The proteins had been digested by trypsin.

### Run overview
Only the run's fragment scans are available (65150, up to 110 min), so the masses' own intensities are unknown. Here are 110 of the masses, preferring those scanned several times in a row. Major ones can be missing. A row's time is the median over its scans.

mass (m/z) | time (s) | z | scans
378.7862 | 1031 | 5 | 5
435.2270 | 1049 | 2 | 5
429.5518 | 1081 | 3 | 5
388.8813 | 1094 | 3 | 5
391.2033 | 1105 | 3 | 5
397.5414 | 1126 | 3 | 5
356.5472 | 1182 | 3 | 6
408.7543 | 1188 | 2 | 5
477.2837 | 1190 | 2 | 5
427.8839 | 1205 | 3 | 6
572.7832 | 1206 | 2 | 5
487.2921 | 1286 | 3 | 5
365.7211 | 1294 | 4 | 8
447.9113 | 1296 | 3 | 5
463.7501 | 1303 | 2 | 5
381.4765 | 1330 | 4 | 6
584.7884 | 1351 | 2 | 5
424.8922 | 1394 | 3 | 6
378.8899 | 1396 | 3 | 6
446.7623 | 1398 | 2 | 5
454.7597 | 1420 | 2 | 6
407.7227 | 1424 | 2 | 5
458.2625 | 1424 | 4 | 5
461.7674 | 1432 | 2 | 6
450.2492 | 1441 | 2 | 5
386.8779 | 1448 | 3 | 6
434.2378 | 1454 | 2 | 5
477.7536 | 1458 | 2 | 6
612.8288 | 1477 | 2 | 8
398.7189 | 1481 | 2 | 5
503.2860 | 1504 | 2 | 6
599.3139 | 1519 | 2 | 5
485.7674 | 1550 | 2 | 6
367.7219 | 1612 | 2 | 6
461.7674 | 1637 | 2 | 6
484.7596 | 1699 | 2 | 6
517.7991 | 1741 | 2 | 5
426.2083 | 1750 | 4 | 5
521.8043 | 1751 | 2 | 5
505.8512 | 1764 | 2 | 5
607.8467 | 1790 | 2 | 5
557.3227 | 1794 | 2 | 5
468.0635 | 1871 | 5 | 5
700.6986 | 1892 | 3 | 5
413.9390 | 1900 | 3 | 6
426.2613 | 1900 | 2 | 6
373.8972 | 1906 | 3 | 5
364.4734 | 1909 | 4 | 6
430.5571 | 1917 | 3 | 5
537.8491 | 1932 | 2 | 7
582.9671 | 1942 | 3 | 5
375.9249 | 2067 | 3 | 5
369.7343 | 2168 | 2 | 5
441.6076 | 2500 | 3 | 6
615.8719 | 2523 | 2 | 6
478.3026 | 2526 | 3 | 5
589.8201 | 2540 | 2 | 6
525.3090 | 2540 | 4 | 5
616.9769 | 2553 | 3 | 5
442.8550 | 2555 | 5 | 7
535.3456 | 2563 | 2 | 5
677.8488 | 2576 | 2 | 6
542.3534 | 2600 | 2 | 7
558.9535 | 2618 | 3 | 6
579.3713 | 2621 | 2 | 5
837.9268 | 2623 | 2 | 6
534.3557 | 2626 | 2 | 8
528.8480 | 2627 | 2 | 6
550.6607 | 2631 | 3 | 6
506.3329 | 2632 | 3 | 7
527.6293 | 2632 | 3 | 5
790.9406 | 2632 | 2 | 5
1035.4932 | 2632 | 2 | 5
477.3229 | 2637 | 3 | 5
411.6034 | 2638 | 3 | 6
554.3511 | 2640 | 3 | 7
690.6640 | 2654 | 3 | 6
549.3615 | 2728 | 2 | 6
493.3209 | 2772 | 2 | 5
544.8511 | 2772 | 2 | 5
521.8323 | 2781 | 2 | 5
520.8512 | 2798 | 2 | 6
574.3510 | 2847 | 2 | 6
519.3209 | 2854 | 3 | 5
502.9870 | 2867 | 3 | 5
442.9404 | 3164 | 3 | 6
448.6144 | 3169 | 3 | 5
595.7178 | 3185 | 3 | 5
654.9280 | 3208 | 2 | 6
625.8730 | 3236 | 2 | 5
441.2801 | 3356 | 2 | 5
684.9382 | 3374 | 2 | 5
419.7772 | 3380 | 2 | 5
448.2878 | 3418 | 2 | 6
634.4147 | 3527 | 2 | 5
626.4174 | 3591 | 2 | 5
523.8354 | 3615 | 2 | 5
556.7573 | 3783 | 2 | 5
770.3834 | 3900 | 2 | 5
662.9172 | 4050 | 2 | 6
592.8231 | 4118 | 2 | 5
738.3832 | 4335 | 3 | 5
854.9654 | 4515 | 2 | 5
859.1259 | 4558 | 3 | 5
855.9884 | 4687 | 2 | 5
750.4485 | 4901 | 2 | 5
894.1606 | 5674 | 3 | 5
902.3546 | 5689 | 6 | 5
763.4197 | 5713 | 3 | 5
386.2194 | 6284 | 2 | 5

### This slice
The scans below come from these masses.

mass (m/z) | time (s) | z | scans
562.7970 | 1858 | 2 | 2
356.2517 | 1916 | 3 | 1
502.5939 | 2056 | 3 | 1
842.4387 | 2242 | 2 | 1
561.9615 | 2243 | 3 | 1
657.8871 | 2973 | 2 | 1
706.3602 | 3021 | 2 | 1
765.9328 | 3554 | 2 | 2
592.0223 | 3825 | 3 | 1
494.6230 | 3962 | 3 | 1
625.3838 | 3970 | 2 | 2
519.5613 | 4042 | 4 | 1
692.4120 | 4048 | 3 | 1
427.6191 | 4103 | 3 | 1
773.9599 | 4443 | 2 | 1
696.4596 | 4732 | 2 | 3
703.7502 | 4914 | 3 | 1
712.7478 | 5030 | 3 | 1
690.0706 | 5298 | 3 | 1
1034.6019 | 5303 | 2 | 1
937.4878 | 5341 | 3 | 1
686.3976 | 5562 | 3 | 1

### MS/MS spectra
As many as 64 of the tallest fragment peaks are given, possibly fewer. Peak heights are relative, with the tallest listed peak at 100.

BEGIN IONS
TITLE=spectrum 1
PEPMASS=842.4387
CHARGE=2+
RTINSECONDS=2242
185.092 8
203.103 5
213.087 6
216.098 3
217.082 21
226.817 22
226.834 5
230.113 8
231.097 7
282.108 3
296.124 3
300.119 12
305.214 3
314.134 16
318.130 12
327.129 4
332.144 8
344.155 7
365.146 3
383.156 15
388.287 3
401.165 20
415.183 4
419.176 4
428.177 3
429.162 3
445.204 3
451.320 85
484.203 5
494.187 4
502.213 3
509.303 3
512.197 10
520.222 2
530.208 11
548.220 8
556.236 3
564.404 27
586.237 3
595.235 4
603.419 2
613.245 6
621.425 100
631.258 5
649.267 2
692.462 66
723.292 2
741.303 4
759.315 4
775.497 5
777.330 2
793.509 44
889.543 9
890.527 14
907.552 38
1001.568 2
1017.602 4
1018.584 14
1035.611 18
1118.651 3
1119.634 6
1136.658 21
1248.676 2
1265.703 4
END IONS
Matched peaks: 451.320 [y1 +K[TMTpro]]; 564.404 [y2 +L]; 621.425 [y3 +G]; 692.462 [y4 +A]; 793.509 [y5 +T]; 907.552 [y6 +N]; 1035.611 [y7 +Q]; 1136.658 [y8 +T]; 1265.703 [y9 +E]; 217.082 [b2 +SE]; 318.130 [b3 +T]; 419.176 [b4 +T]; 548.220 [b5 +E]; 649.267 [b6 +T]; 777.330 [b7 +Q]; 603.419 [y3-H2O]; 775.497 [y5-H2O]; 889.543 [y6-H2O]; 890.527 [y6-NH3]; 1017.602 [y7-H2O]; 1018.584 [y7-NH3]; 509.303 [y7-H2O(2+)]; 1118.651 [y8-H2O]; 1119.634 [y8-NH3]; 1248.676 [y9-NH3]; 300.119 [b3-H2O]; 401.165 [b4-H2O]; 530.208 [b5-H2O]; 631.258 [b6-H2O]; 759.315 [b7-H2O]; 520.222 [a5]; 185.092 [internal-TT-H2O]; 203.103 [internal-TT]; 213.087 [internal-ET-H2O]; 216.098 [internal-NT]; 230.113 [internal-TQ]; 231.097 [internal-ET]; 314.134 [internal-ETT-H2O]; 332.144 [internal-ETT]; 344.155 [internal-TQN]; 445.204 [internal-TQNT]; 305.214 [whole tag]
Candidate: SETTETQNTAGLK[TMTpro] (prob. 0.99)

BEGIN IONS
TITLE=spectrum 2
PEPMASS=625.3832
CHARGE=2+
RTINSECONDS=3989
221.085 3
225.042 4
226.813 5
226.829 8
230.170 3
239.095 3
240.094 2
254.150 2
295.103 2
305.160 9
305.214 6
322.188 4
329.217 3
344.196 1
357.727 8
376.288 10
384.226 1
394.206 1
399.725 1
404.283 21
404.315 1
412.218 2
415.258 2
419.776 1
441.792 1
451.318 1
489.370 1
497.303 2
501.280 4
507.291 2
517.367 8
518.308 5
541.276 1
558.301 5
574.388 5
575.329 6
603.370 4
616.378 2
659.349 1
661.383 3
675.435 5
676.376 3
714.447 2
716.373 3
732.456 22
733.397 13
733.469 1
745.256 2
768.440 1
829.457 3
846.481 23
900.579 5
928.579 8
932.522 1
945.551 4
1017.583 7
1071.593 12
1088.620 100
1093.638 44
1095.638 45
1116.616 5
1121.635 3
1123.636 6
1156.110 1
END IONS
Matched peaks: 322.188 [y2 +FR]; 518.308 [y4 +PV]; 575.329 [y5 +G]; 676.376 [y6 +T]; 733.397 [y7 +G]; 846.481 [y8 +I]; 404.283 [b1 +[TMTpro]-V]; 517.367 [b2 +I]; 574.388 [b3 +G]; 675.435 [b4 +T]; 732.456 [b5 +G]; 928.579 [b7 +PV]; 305.160 [y2-NH3]; 501.280 [y4-NH3]; 558.301 [y5-NH3]; 659.349 [y6-NH3]; 716.373 [y7-NH3]; 829.457 [y8-NH3]; 714.447 [b5-H2O]; 376.288 [a1]; 489.370 [a2]; 900.579 [a7]; 616.378 [parent-H2O(2+)]; 254.150 [internal-GPV]; 344.196 [internal-PVF]; 305.214 [whole tag]
Candidate: [TMTpro]-VIGTGPVFR (prob. 0.99)

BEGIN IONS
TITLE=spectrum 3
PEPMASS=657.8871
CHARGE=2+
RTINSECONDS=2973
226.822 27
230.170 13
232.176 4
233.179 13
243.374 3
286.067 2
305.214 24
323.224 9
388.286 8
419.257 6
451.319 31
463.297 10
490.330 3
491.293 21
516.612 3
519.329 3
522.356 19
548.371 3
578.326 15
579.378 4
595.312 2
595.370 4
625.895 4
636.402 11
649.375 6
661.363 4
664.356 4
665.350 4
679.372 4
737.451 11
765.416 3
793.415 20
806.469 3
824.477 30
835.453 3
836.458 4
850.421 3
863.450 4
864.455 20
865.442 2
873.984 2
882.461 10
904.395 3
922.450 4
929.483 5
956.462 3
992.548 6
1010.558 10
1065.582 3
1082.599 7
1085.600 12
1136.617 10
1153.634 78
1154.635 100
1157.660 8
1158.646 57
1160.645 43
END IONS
Matched peaks: 451.319 [y1 +K[TMTpro]]; 522.356 [y2 +A]; 636.402 [y3 +N]; 737.451 [y4 +T]; 578.326 [b3 +[TMTpro]-AMA]; 679.372 [b4 +T]; 793.415 [b5 +N]; 864.455 [b6 +A]; 661.363 [b4-H2O]; 836.458 [a6]; 649.375 [parent-NH3(2+)]; 305.214 [whole tag]
Candidate: [TMTpro]-AMATNAK[TMTpro] (prob. 0.50)

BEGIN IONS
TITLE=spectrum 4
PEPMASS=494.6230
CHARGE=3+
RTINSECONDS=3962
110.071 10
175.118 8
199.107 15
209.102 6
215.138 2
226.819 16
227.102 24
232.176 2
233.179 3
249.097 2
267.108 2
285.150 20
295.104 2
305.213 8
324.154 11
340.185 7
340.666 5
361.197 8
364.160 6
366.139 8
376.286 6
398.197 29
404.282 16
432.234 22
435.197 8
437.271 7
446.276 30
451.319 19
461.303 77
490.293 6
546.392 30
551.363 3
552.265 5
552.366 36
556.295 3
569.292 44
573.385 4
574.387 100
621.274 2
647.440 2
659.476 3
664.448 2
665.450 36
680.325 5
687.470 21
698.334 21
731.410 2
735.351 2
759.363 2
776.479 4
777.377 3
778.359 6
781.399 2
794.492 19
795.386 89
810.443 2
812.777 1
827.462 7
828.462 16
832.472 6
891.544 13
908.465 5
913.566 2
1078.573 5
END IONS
Matched peaks: 175.118 [y1 +R]; 361.197 [y2 +W]; 432.234 [y3 +A]; 569.292 [y4 +H]; 285.150 [y4(2+)]; 698.334 [y5 +E]; 795.386 [y6 +P]; 398.197 [y6(2+)]; 908.465 [y7 +L]; 1078.573 [y9 +GL]; 404.282 [b1 +[TMTpro]-V]; 461.303 [b2 +G]; 574.387 [b3 +L]; 687.470 [b4 +L]; 913.566 [b6 +PE]; 552.265 [y4-NH3]; 680.325 [y5-H2O]; 340.666 [y5-H2O(2+)]; 777.377 [y6-H2O]; 778.359 [y6-NH3]; 376.286 [a1]; 546.392 [a3]; 659.476 [a4]; 199.107 [internal-PE-CO]; 209.102 [internal-HA]; 227.102 [internal-PE]; 249.097 [internal-EH-H2O]; 267.108 [internal-EH]; 340.185 [internal-LPE]; 364.160 [internal-PEH]; 435.197 [internal-PEHA]; 621.274 [internal-PEHAW]; 110.071 [Imm-H]; 305.213 [whole tag]
Candidate: [TMTpro]-VGLLPEHAWR (prob. 0.99)

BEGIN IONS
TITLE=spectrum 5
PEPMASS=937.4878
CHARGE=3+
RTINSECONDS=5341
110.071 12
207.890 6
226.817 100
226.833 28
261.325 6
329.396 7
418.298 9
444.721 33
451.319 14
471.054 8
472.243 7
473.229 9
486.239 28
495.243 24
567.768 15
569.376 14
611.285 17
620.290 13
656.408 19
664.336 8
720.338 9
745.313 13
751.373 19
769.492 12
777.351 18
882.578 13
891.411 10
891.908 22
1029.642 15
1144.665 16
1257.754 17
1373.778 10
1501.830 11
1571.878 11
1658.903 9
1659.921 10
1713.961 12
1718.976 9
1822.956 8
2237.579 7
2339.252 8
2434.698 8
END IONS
Matched peaks: 569.376 [y5]; 656.408 [y6 +S]; 769.492 [y7 +L]; 882.578 [y8 +L]; 1029.642 [y9 +F]; 1144.665 [y10 +D]; 1257.754 [y11 +L]; 1571.878 [y14 +AQD]; 1658.903 [y15 +S]; 664.336 [b3 +[TMTpro]-MNN]; 751.373 [b4 +S]; 444.721 [b5(2+) +H]; 495.243 [b6(2+) +T]; 620.290 [b8(2+) +YS]; 777.351 [b11(2+) +AQD]; 891.411 [b13(2+) +LD]; 486.239 [b6-H2O(2+)]; 567.768 [b7-H2O(2+)]; 611.285 [b8-H2O(2+)]; 110.071 [Imm-H]
Candidate: [TMTpro]-MNNSHTYSAQDLDFLLSPLAIR (prob. 0.99)

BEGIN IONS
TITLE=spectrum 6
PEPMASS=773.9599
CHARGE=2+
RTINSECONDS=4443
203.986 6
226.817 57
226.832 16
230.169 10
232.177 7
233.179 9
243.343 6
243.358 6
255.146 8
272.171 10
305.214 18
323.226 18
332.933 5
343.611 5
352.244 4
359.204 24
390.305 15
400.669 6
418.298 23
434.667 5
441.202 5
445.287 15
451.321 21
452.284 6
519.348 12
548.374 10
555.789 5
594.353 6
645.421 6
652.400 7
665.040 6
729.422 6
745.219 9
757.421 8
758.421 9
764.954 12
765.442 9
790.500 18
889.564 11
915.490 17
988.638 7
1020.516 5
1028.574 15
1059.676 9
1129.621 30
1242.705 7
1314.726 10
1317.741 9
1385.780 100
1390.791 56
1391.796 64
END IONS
Matched peaks: 272.171 [y2 +PR]; 359.204 [y3 +S]; 757.421 [y7]; 915.490 [y9 +SA]; 1028.574 [y10 +L]; 1129.621 [y11 +T]; 418.298 [b1 +[TMTpro]-L]; 519.348 [b2 +T]; 790.500 [b5 +LSA]; 889.564 [b6 +V]; 988.638 [b7 +V]; 1059.676 [b8 +A]; 255.146 [y2-NH3]; 390.305 [a1]; 764.954 [parent-H2O(2+)]; 765.442 [parent-NH3(2+)]; 305.214 [whole tag]
Candidate: [TMTpro]-LTLSAVVAESPR (prob. 0.99)

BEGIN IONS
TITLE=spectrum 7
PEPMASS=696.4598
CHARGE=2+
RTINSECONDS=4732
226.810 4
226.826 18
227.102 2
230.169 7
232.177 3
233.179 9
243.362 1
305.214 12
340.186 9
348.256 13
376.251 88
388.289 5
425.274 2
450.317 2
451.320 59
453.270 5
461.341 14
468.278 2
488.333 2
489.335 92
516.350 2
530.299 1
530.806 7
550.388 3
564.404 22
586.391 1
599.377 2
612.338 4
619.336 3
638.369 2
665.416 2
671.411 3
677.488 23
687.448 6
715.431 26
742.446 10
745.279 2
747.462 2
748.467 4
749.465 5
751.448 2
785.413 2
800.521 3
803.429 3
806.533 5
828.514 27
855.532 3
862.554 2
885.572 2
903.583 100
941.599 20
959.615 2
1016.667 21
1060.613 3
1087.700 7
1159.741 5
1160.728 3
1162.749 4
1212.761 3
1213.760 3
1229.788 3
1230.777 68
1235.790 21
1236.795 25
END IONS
Matched peaks: 451.320 [y1 +K[TMTpro]]; 564.404 [y2 +L]; 677.488 [y3 +L]; 806.533 [y4 +E]; 903.583 [y5 +P]; 1016.667 [y6 +L]; 376.251 [b1 +[TMTpro]-A]; 489.335 [b2 +L]; 586.391 [b3 +P]; 715.431 [b4 +E]; 828.514 [b5 +L]; 941.599 [b6 +L]; 885.572 [y5-H2O]; 348.256 [a1]; 461.341 [a2]; 800.521 [a5]; 687.448 [parent-H2O(2+)]; 227.102 [internal-PE]; 340.186 [internal-LPE]; 453.270 [internal-LPEL]; 305.214 [whole tag]
Candidate: [TMTpro]-ALPELLK[TMTpro] (prob. 0.90); alternatively [TMTpro]-ALPEIIK[TMTpro] (prob. 0.05)
Leucine and isoleucine cannot be told apart here.

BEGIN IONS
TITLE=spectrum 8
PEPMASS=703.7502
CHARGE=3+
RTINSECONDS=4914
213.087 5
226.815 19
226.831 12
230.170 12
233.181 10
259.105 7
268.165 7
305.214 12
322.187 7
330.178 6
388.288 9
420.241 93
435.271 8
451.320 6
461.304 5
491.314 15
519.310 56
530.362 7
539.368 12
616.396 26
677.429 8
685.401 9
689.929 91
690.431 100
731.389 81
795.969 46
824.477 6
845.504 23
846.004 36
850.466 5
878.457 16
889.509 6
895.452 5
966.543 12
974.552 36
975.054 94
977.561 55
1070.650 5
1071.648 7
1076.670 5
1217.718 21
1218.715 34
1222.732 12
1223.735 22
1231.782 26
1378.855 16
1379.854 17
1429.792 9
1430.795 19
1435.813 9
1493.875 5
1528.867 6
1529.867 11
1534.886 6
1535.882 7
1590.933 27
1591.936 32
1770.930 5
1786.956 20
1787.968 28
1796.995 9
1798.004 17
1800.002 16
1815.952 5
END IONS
Matched peaks: 322.187 [y2 +FR]; 435.271 [y3 +I]; 1231.782 [y8]; 616.396 [y8(2+)]; 1378.855 [y9 +F]; 689.929 [y9(2+)]; 1493.875 [y10 +D]; 1590.933 [y11 +P]; 795.969 [y11(2+)]; 845.504 [y12(2+) +V]; 420.241 [b1 +[TMTpro]-D]; 519.310 [b2 +V]; 731.389 [b4 +PD]; 878.457 [b5 +F]; 685.401 [y6-NH3]; 491.314 [a2]; 850.466 [a5]; 213.087 [internal-PD]; 268.165 [internal-PGI]; 530.362 [internal-PK[TMTpro]]; 677.429 [internal-FPK[TMTpro]]; 889.509 [internal-PDFPK[TMTpro]]; 305.214 [whole tag]; 690.431 [y9(2+) iso1]; 846.004 [y12(2+) iso1]; 1379.854 [y9 iso1]; 1591.936 [y11 iso1]
Candidate: [TMTpro]-DVPDFPK[TMTpro]PGIIFR (prob. 0.99)

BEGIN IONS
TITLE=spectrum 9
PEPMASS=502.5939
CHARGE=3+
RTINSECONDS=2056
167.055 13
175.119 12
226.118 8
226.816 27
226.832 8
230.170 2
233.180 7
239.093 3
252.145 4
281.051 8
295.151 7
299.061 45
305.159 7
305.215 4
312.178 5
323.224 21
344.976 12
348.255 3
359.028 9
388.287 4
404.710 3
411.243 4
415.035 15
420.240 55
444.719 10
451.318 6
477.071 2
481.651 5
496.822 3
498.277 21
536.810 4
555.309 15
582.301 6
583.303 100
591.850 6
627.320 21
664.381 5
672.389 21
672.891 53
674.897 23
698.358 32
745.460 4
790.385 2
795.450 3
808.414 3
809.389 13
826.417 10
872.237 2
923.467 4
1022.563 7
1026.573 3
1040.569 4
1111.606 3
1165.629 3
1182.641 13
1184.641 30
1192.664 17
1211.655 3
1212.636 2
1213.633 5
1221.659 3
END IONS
Matched peaks: 175.119 [y1 +R]; 312.178 [y2 +H]; 411.243 [y3 +V]; 498.277 [y4 +S]; 627.320 [y5 +E]; 698.358 [y6 +A]; 826.417 [y7 +Q]; 923.467 [y8 +P]; 420.240 [b1 +[TMTpro]-D]; 583.303 [b2 +Y]; 808.414 [b4 +PQ]; 295.151 [y2-NH3]; 305.159 [y5-H2O(2+)]; 809.389 [y7-NH3]; 404.710 [y7-H2O(2+)]; 555.309 [a2]; 226.118 [internal-PQ]; 305.215 [whole tag]
Candidate: [TMTpro]-DYPQAESVHR (prob. 0.99)

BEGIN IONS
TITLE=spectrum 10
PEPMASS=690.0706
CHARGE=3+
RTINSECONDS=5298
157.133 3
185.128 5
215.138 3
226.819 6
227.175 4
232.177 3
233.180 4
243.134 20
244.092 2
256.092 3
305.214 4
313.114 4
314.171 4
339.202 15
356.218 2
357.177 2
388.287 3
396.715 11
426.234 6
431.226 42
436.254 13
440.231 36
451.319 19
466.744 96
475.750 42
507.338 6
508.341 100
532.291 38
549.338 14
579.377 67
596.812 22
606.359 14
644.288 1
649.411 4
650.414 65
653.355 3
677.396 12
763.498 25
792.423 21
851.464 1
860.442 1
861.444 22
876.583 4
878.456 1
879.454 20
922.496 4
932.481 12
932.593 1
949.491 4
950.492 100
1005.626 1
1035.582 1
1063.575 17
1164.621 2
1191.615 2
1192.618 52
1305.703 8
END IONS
Matched peaks: 451.319 [y1 +K[TMTpro]]; 508.341 [y2 +G]; 579.377 [y3 +A]; 650.414 [y4 +A]; 763.498 [y5 +I]; 876.583 [y6 +I]; 1005.626 [y7 +E]; 436.254 [b1 +[TMTpro]-M]; 549.338 [b2 +L]; 606.359 [b3 +G]; 677.396 [b4 +A]; 792.423 [b5 +D]; 879.454 [b6 +S]; 950.492 [b7 +A]; 1063.575 [b8 +L]; 1192.618 [b9 +E]; 1305.703 [b10 +I]; 861.444 [b6-H2O]; 932.481 [b7-H2O]; 851.464 [a6]; 922.496 [a7]; 1035.582 [a8]; 1164.621 [a9]; 157.133 [internal-AL-CO]; 185.128 [internal-AL]; 215.138 [internal-LE-CO]; 227.175 [internal-II]; 243.134 [internal-LE]; 244.092 [internal-GAD]; 314.171 [internal-ALE]; 356.218 [internal-LEI]; 357.177 [internal-LGAD]; 305.214 [whole tag]
Candidate: [TMTpro]-MLGADSALEIIAAGK[TMTpro] (prob. 0.99)

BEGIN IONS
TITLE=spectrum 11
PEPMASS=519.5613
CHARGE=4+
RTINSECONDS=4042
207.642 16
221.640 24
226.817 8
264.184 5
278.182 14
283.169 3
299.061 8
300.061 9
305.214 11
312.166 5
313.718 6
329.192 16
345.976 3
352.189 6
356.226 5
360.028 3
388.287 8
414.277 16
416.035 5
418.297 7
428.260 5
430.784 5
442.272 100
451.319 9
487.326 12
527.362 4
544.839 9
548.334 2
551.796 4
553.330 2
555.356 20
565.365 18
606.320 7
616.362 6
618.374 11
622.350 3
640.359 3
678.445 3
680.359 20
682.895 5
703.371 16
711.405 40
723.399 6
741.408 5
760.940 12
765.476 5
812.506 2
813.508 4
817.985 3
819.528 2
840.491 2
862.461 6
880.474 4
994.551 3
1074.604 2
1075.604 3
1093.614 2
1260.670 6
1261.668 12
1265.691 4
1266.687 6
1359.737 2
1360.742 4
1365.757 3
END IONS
Matched peaks: 329.192 [y3 +PGR]; 428.260 [y4 +V]; 430.784 [y5(2+) +K[TMTpro]]; 487.326 [y6(2+) +L]; 544.839 [y7(2+) +D]; 618.374 [y8(2+) +F]; 682.895 [y9(2+) +E]; 711.405 [y10(2+) +G]; 760.940 [y11(2+) +V]; 442.272 [b1 +[TMTpro]-H]; 221.640 [b1(2+)]; 555.356 [b2 +L]; 278.182 [b2(2+)]; 356.226 [b4(2+) +VG]; 840.491 [b5 +E]; 551.796 [b7(2+) +FD]; 312.166 [y3-NH3]; 414.277 [a1]; 527.362 [a2]; 305.214 [whole tag]
Candidate: [TMTpro]-HLVGEFDLK[TMTpro]VPGR (prob. 0.99)

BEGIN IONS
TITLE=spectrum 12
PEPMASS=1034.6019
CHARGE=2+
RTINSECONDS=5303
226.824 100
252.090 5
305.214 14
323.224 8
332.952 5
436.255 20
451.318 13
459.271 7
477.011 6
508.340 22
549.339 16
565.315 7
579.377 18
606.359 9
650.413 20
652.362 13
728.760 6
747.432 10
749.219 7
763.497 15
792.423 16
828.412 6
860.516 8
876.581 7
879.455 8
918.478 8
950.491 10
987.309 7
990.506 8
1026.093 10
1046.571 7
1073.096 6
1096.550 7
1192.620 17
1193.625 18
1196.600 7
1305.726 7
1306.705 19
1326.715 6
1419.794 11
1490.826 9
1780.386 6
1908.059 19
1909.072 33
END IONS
The same neutral mass as scan 10, in a different charge state and at about the same time. Recurring here: scan 10's b7, b9, y1, y2, y3, y4, y5 and y6.
Matched peaks: 451.318 [y1 +K[TMTpro]]; 508.340 [y2 +G]; 579.377 [y3 +A]; 650.413 [y4 +A]; 763.497 [y5 +I]; 876.581 [y6 +I]; 436.255 [b1 +[TMTpro]-M]; 549.339 [b2 +L]; 606.359 [b3 +G]; 792.423 [b5 +AD]; 879.455 [b6 +S]; 950.491 [b7 +A]; 1192.620 [b9 +LE]; 1026.093 [parent-NH3(2+)]; 305.214 [whole tag]; 1193.625 [b9 iso1]
Candidate: [TMTpro]-MLGADSALEIIAAGK[TMTpro] (prob. 0.99)

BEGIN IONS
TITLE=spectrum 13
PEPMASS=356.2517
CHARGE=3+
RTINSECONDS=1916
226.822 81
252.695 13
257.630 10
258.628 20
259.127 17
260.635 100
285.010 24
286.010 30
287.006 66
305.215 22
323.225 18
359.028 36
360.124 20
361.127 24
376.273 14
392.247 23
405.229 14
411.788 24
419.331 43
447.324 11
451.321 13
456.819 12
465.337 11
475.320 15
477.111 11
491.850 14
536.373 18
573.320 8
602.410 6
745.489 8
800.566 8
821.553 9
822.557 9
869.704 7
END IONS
Matched peaks: -
Candidate: unidentified

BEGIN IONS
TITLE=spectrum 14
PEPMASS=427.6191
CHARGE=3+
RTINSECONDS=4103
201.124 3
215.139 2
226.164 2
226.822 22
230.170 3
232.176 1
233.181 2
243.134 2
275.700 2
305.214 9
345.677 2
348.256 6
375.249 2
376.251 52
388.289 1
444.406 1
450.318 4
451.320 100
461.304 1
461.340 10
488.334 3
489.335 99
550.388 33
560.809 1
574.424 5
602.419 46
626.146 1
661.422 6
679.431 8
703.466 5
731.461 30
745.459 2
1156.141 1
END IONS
Matched peaks: -
Candidate: no confident match

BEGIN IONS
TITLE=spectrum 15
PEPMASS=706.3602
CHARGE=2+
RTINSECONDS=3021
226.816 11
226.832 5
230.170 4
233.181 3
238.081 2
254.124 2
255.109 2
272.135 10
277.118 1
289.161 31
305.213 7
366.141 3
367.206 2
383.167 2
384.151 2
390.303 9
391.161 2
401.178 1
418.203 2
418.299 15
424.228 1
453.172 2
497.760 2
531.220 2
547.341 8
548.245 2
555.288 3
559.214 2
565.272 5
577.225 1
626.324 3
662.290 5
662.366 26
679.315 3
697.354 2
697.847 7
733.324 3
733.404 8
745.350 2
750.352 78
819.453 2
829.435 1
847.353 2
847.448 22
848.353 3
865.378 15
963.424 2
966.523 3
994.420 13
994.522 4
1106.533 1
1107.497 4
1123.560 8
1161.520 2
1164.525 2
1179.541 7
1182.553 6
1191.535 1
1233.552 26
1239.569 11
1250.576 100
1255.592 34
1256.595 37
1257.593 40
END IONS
Matched peaks: 289.161 [y2 +NR]; 418.203 [y3 +E]; 565.272 [y4 +F]; 679.315 [y5 +N]; 750.352 [y6 +A]; 865.378 [y7 +D]; 994.420 [y8 +E]; 418.299 [b1 +[TMTpro]-I]; 547.341 [b2 +E]; 662.366 [b3 +D]; 733.404 [b4 +A]; 847.448 [b5 +N]; 994.522 [b6 +F]; 1123.560 [b7 +E]; 272.135 [y2-NH3]; 401.178 [y3-NH3]; 548.245 [y4-NH3]; 662.290 [y5-NH3]; 733.324 [y6-NH3]; 848.353 [y7-NH3]; 829.435 [b5-H2O]; 1106.533 [b7-NH3]; 390.303 [a1]; 819.453 [a5]; 966.523 [a6]; 697.354 [parent-H2O(2+)]; 697.847 [parent-NH3(2+)]; 277.118 [internal-FE]; 391.161 [internal-NFE]; 305.213 [whole tag]
Candidate: [TMTpro]-IEDANFENR (prob. 0.99)

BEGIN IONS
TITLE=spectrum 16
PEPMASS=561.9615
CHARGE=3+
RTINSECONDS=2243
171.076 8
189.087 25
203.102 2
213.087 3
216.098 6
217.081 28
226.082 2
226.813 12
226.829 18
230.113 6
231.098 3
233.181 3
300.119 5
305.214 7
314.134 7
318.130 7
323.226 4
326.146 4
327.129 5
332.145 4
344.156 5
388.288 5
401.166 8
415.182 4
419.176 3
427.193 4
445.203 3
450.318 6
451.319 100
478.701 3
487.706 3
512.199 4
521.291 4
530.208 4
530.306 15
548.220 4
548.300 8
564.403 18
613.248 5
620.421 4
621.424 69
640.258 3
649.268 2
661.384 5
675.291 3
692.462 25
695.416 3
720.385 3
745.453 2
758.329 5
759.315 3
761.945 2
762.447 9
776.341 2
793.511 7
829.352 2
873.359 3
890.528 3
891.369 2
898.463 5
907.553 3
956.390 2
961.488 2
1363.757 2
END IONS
The same neutral mass as scan 1, in a different charge state and at about the same time. The peaks in common include that scan's b5, b6, y1, y2, y3, y4, y5 and y6.
Matched peaks: 451.319 [y1 +K[TMTpro]]; 564.403 [y2 +L]; 621.424 [y3 +G]; 692.462 [y4 +A]; 793.511 [y5 +T]; 907.553 [y6 +N]; 217.081 [b2 +SE]; 318.130 [b3 +T]; 419.176 [b4 +T]; 548.220 [b5 +E]; 649.268 [b6 +T]; 891.369 [b8 +QN]; 890.528 [y6-NH3]; 300.119 [b3-H2O]; 401.166 [b4-H2O]; 530.208 [b5-H2O]; 759.315 [b7-H2O]; 873.359 [b8-H2O]; 189.087 [a2]; 203.102 [internal-TT]; 213.087 [internal-ET-H2O]; 216.098 [internal-NT]; 230.113 [internal-TQ]; 231.098 [internal-ET]; 314.134 [internal-ETT-H2O]; 326.146 [internal-TQN-H2O]; 332.145 [internal-ETT]; 344.156 [internal-TQN]; 445.203 [internal-TQNT]; 305.214 [whole tag]
Candidate: SETTETQNTAGLK[TMTpro] (prob. 0.99)

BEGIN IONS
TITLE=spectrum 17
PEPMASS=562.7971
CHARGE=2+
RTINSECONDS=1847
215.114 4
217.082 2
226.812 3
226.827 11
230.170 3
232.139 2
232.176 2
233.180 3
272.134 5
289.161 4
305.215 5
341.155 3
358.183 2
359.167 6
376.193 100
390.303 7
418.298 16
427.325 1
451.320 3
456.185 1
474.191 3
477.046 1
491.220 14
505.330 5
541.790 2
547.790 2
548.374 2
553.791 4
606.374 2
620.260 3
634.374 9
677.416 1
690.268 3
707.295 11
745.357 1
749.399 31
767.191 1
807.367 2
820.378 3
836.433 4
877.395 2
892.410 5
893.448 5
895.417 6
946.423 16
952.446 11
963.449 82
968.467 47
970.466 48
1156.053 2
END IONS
Matched peaks: 232.139 [y2 +GR]; 289.161 [y3 +G]; 376.193 [y4 +S]; 491.220 [y5 +D]; 620.260 [y6 +E]; 707.295 [y7 +S]; 418.298 [b1 +[TMTpro]-I]; 505.330 [b2 +S]; 634.374 [b3 +E]; 749.399 [b4 +D]; 836.433 [b5 +S]; 893.448 [b6 +G]; 215.114 [y2-NH3]; 272.134 [y3-NH3]; 358.183 [y4-H2O]; 359.167 [y4-NH3]; 474.191 [y5-NH3]; 690.268 [y7-NH3]; 390.303 [a1]; 606.374 [a3]; 553.791 [parent-H2O(2+)]; 217.082 [internal-SE]; 305.215 [whole tag]
Candidate: [TMTpro]-ISEDSGGR (prob. 0.99)

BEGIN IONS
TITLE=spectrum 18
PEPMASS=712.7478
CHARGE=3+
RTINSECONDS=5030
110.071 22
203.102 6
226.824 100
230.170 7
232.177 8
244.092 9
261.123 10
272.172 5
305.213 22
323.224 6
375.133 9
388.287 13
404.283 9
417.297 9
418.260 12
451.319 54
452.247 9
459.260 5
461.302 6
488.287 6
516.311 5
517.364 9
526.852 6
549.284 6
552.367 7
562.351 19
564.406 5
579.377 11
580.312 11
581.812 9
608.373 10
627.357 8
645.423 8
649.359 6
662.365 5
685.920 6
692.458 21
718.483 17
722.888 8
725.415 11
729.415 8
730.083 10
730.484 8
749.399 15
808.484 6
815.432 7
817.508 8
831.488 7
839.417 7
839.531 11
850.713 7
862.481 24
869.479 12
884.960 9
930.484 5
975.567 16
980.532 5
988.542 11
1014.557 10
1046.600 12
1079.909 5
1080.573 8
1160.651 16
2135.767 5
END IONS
Matched peaks: 451.319 [y1 +K[TMTpro]]; 579.377 [y2 +Q]; 692.458 [y3 +L]; 839.531 [y4 +F]; 549.284 [b2 +[TMTpro]-ED]; 662.365 [b3 +I]; 749.399 [b4 +S]; 862.481 [b5 +L]; 975.567 [b6 +L]; 1046.600 [b7 +A]; 1160.651 [b8 +N]; 649.359 [b9(2+) +H]; 722.888 [b10(2+) +F]; 562.351 [y2-NH3]; 729.415 [y10-NH3(2+)]; 110.071 [Imm-H]; 305.213 [whole tag]
Candidate: [TMTpro]-EDISLLANHFLQK[TMTpro] (prob. 0.99)

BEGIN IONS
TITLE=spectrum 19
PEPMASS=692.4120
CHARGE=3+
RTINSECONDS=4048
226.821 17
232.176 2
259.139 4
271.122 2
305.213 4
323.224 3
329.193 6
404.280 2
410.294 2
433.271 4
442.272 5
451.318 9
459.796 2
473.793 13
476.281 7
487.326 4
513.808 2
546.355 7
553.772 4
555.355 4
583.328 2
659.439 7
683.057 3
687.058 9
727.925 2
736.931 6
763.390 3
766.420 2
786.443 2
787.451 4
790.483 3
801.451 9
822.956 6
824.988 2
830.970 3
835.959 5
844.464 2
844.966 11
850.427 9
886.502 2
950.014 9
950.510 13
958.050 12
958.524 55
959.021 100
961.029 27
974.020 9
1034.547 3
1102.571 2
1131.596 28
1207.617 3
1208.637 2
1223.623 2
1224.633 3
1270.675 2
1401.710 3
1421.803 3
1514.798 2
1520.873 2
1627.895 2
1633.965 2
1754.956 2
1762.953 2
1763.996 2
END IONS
The same neutral mass as scan 11, at another charge and at about the same time. Shared peaks include scan 11's b1, b2, y3 and y6(2+).
Matched peaks: 329.193 [y3 +PGR]; 487.326 [y6(2+) +LK[TMTpro]V]; 1421.803 [y10]; 1520.873 [y11 +V]; 1633.965 [y12 +L]; 442.272 [b1 +[TMTpro]-H]; 555.355 [b2 +L]; 1102.571 [b7]; 305.213 [whole tag]
Candidate: [TMTpro]-HLVGEFDLK[TMTpro]VPGR (prob. 0.90)
Likely interfering peptide: [TMTpro]-QLLMRPAISASESITR (3+), giving 476.281 [y4]; 546.355 [b2]; 659.439 [b3]; 763.390 [y7]; 790.483 [b4]; 850.427 [y8]; 1034.547 [y10]; 1131.596 [y11]

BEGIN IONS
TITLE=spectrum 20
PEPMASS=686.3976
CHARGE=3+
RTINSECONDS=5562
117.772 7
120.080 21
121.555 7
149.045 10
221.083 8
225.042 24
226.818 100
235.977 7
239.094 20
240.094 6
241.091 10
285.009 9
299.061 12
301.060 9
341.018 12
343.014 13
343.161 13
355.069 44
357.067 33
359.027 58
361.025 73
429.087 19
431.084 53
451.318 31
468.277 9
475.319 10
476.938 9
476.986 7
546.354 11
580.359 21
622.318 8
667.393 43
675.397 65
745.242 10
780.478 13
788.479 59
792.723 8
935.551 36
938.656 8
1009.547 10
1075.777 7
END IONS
Matched peaks: 451.318 [y1 +K[TMTpro]]; 580.359 [y2 +E]; 667.393 [y3 +S]; 780.478 [y4 +L]; 1009.547 [y6 +ND]; 475.319 [b2 +[TMTpro]-GL]; 546.354 [b3 +A]; 675.397 [b4 +E]; 788.479 [b5 +L]; 935.551 [b6 +F]; 343.161 [internal-LND]; 120.080 [Imm-F]
Candidate: [TMTpro]-GLAELFLNDLSEK[TMTpro] (prob. 0.99)

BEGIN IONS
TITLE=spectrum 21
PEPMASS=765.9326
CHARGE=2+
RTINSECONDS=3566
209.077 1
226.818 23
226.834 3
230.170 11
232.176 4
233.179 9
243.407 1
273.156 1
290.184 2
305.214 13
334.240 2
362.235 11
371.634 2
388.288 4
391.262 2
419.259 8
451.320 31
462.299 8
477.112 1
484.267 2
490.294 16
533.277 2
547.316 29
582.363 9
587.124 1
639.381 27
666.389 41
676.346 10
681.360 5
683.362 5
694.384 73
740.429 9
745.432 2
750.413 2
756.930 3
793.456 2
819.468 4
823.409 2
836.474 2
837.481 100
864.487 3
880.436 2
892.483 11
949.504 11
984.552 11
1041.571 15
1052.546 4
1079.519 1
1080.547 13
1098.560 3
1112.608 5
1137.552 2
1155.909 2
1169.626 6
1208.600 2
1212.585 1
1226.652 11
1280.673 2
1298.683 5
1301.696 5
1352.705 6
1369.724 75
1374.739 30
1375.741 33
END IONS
Matched peaks: 451.320 [y1 +K[TMTpro]]; 582.363 [y2 +M]; 639.381 [y3 +G]; 740.429 [y4 +T]; 837.481 [y5 +P]; 984.552 [y6 +F]; 1041.571 [y7 +G]; 1112.608 [y8 +A]; 1169.626 [y9 +G]; 362.235 [b1 +[TMTpro]-G]; 419.259 [b2 +G]; 490.294 [b3 +A]; 547.316 [b4 +G]; 694.384 [b5 +F]; 892.483 [b7 +PT]; 949.504 [b8 +G]; 1080.547 [b9 +M]; 819.468 [y5-H2O]; 484.267 [y6-NH3(2+)]; 334.240 [a1]; 391.262 [a2]; 462.299 [a3]; 666.389 [a5]; 864.487 [a7]; 1052.546 [a9]; 756.930 [parent-H2O(2+)]; 305.214 [whole tag]
Candidate: [TMTpro]-GGAGFPTGMK[TMTpro] (prob. 0.99)

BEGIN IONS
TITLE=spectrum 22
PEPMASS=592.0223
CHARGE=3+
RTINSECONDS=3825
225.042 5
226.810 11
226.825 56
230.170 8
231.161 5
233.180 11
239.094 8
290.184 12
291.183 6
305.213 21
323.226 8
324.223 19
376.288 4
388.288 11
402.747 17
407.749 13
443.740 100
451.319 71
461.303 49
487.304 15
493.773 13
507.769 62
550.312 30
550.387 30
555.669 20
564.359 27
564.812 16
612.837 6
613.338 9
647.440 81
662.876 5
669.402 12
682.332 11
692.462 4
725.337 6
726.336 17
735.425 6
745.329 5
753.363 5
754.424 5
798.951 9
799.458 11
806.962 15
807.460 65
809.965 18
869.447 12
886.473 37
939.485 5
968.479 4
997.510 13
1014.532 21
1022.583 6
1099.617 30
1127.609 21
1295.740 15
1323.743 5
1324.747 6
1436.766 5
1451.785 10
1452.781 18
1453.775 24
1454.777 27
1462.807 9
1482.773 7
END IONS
Matched peaks: 451.319 [y1 +K[TMTpro]]; 550.387 [y2 +V]; 647.440 [y3 +P]; 324.223 [y3(2+)]; 231.161 [b1(2+) +[TMTpro]-R]; 886.473 [b4 +FYD]; 443.740 [b4(2+)]; 1014.532 [b5 +Q]; 507.769 [b5(2+)]; 1127.609 [b6 +L]; 612.837 [b7(2+) +P]; 1323.743 [b8 +V]; 1295.740 [y8-H2O]; 754.424 [b3-NH3]; 869.447 [b4-NH3]; 997.510 [b5-NH3]; 1099.617 [a6]; 305.213 [whole tag]; 613.338 [b7(2+) iso1]; 1324.747 [b8 iso1]
Candidate: [TMTpro]-RFYDQLPVK[TMTpro] (prob. 0.99)

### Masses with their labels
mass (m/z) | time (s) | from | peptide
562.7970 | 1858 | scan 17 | [TMTpro]-ISEDSGGR
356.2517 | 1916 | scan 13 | not assigned
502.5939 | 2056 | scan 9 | [TMTpro]-DYPQAESVHR
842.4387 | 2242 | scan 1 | SETTETQNTAGLK[TMTpro]
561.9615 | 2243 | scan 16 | SETTETQNTAGLK[TMTpro]
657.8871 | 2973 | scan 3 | [TMTpro]-AMATNAK[TMTpro] (uncertain)
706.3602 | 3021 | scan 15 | [TMTpro]-IEDANFENR
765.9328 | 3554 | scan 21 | [TMTpro]-GGAGFPTGMK[TMTpro]
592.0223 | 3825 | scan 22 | [TMTpro]-RFYDQLPVK[TMTpro]
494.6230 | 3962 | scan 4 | [TMTpro]-VGLLPEHAWR
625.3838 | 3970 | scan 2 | [TMTpro]-VIGTGPVFR
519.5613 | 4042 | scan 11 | [TMTpro]-HLVGEFDLK[TMTpro]VPGR
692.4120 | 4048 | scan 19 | [TMTpro]-HLVGEFDLK[TMTpro]VPGR
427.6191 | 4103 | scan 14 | not assigned
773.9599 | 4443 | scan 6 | [TMTpro]-LTLSAVVAESPR
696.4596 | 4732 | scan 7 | [TMTpro]-ALPELLK[TMTpro]
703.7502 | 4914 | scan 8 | [TMTpro]-DVPDFPK[TMTpro]PGIIFR
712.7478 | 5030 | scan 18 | [TMTpro]-EDISLLANHFLQK[TMTpro]
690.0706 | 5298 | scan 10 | [TMTpro]-MLGADSALEIIAAGK[TMTpro]
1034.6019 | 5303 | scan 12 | [TMTpro]-MLGADSALEIIAAGK[TMTpro]
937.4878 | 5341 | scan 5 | [TMTpro]-MNNSHTYSAQDLDFLLSPLAIR
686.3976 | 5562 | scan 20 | [TMTpro]-GLAELFLNDLSEK[TMTpro]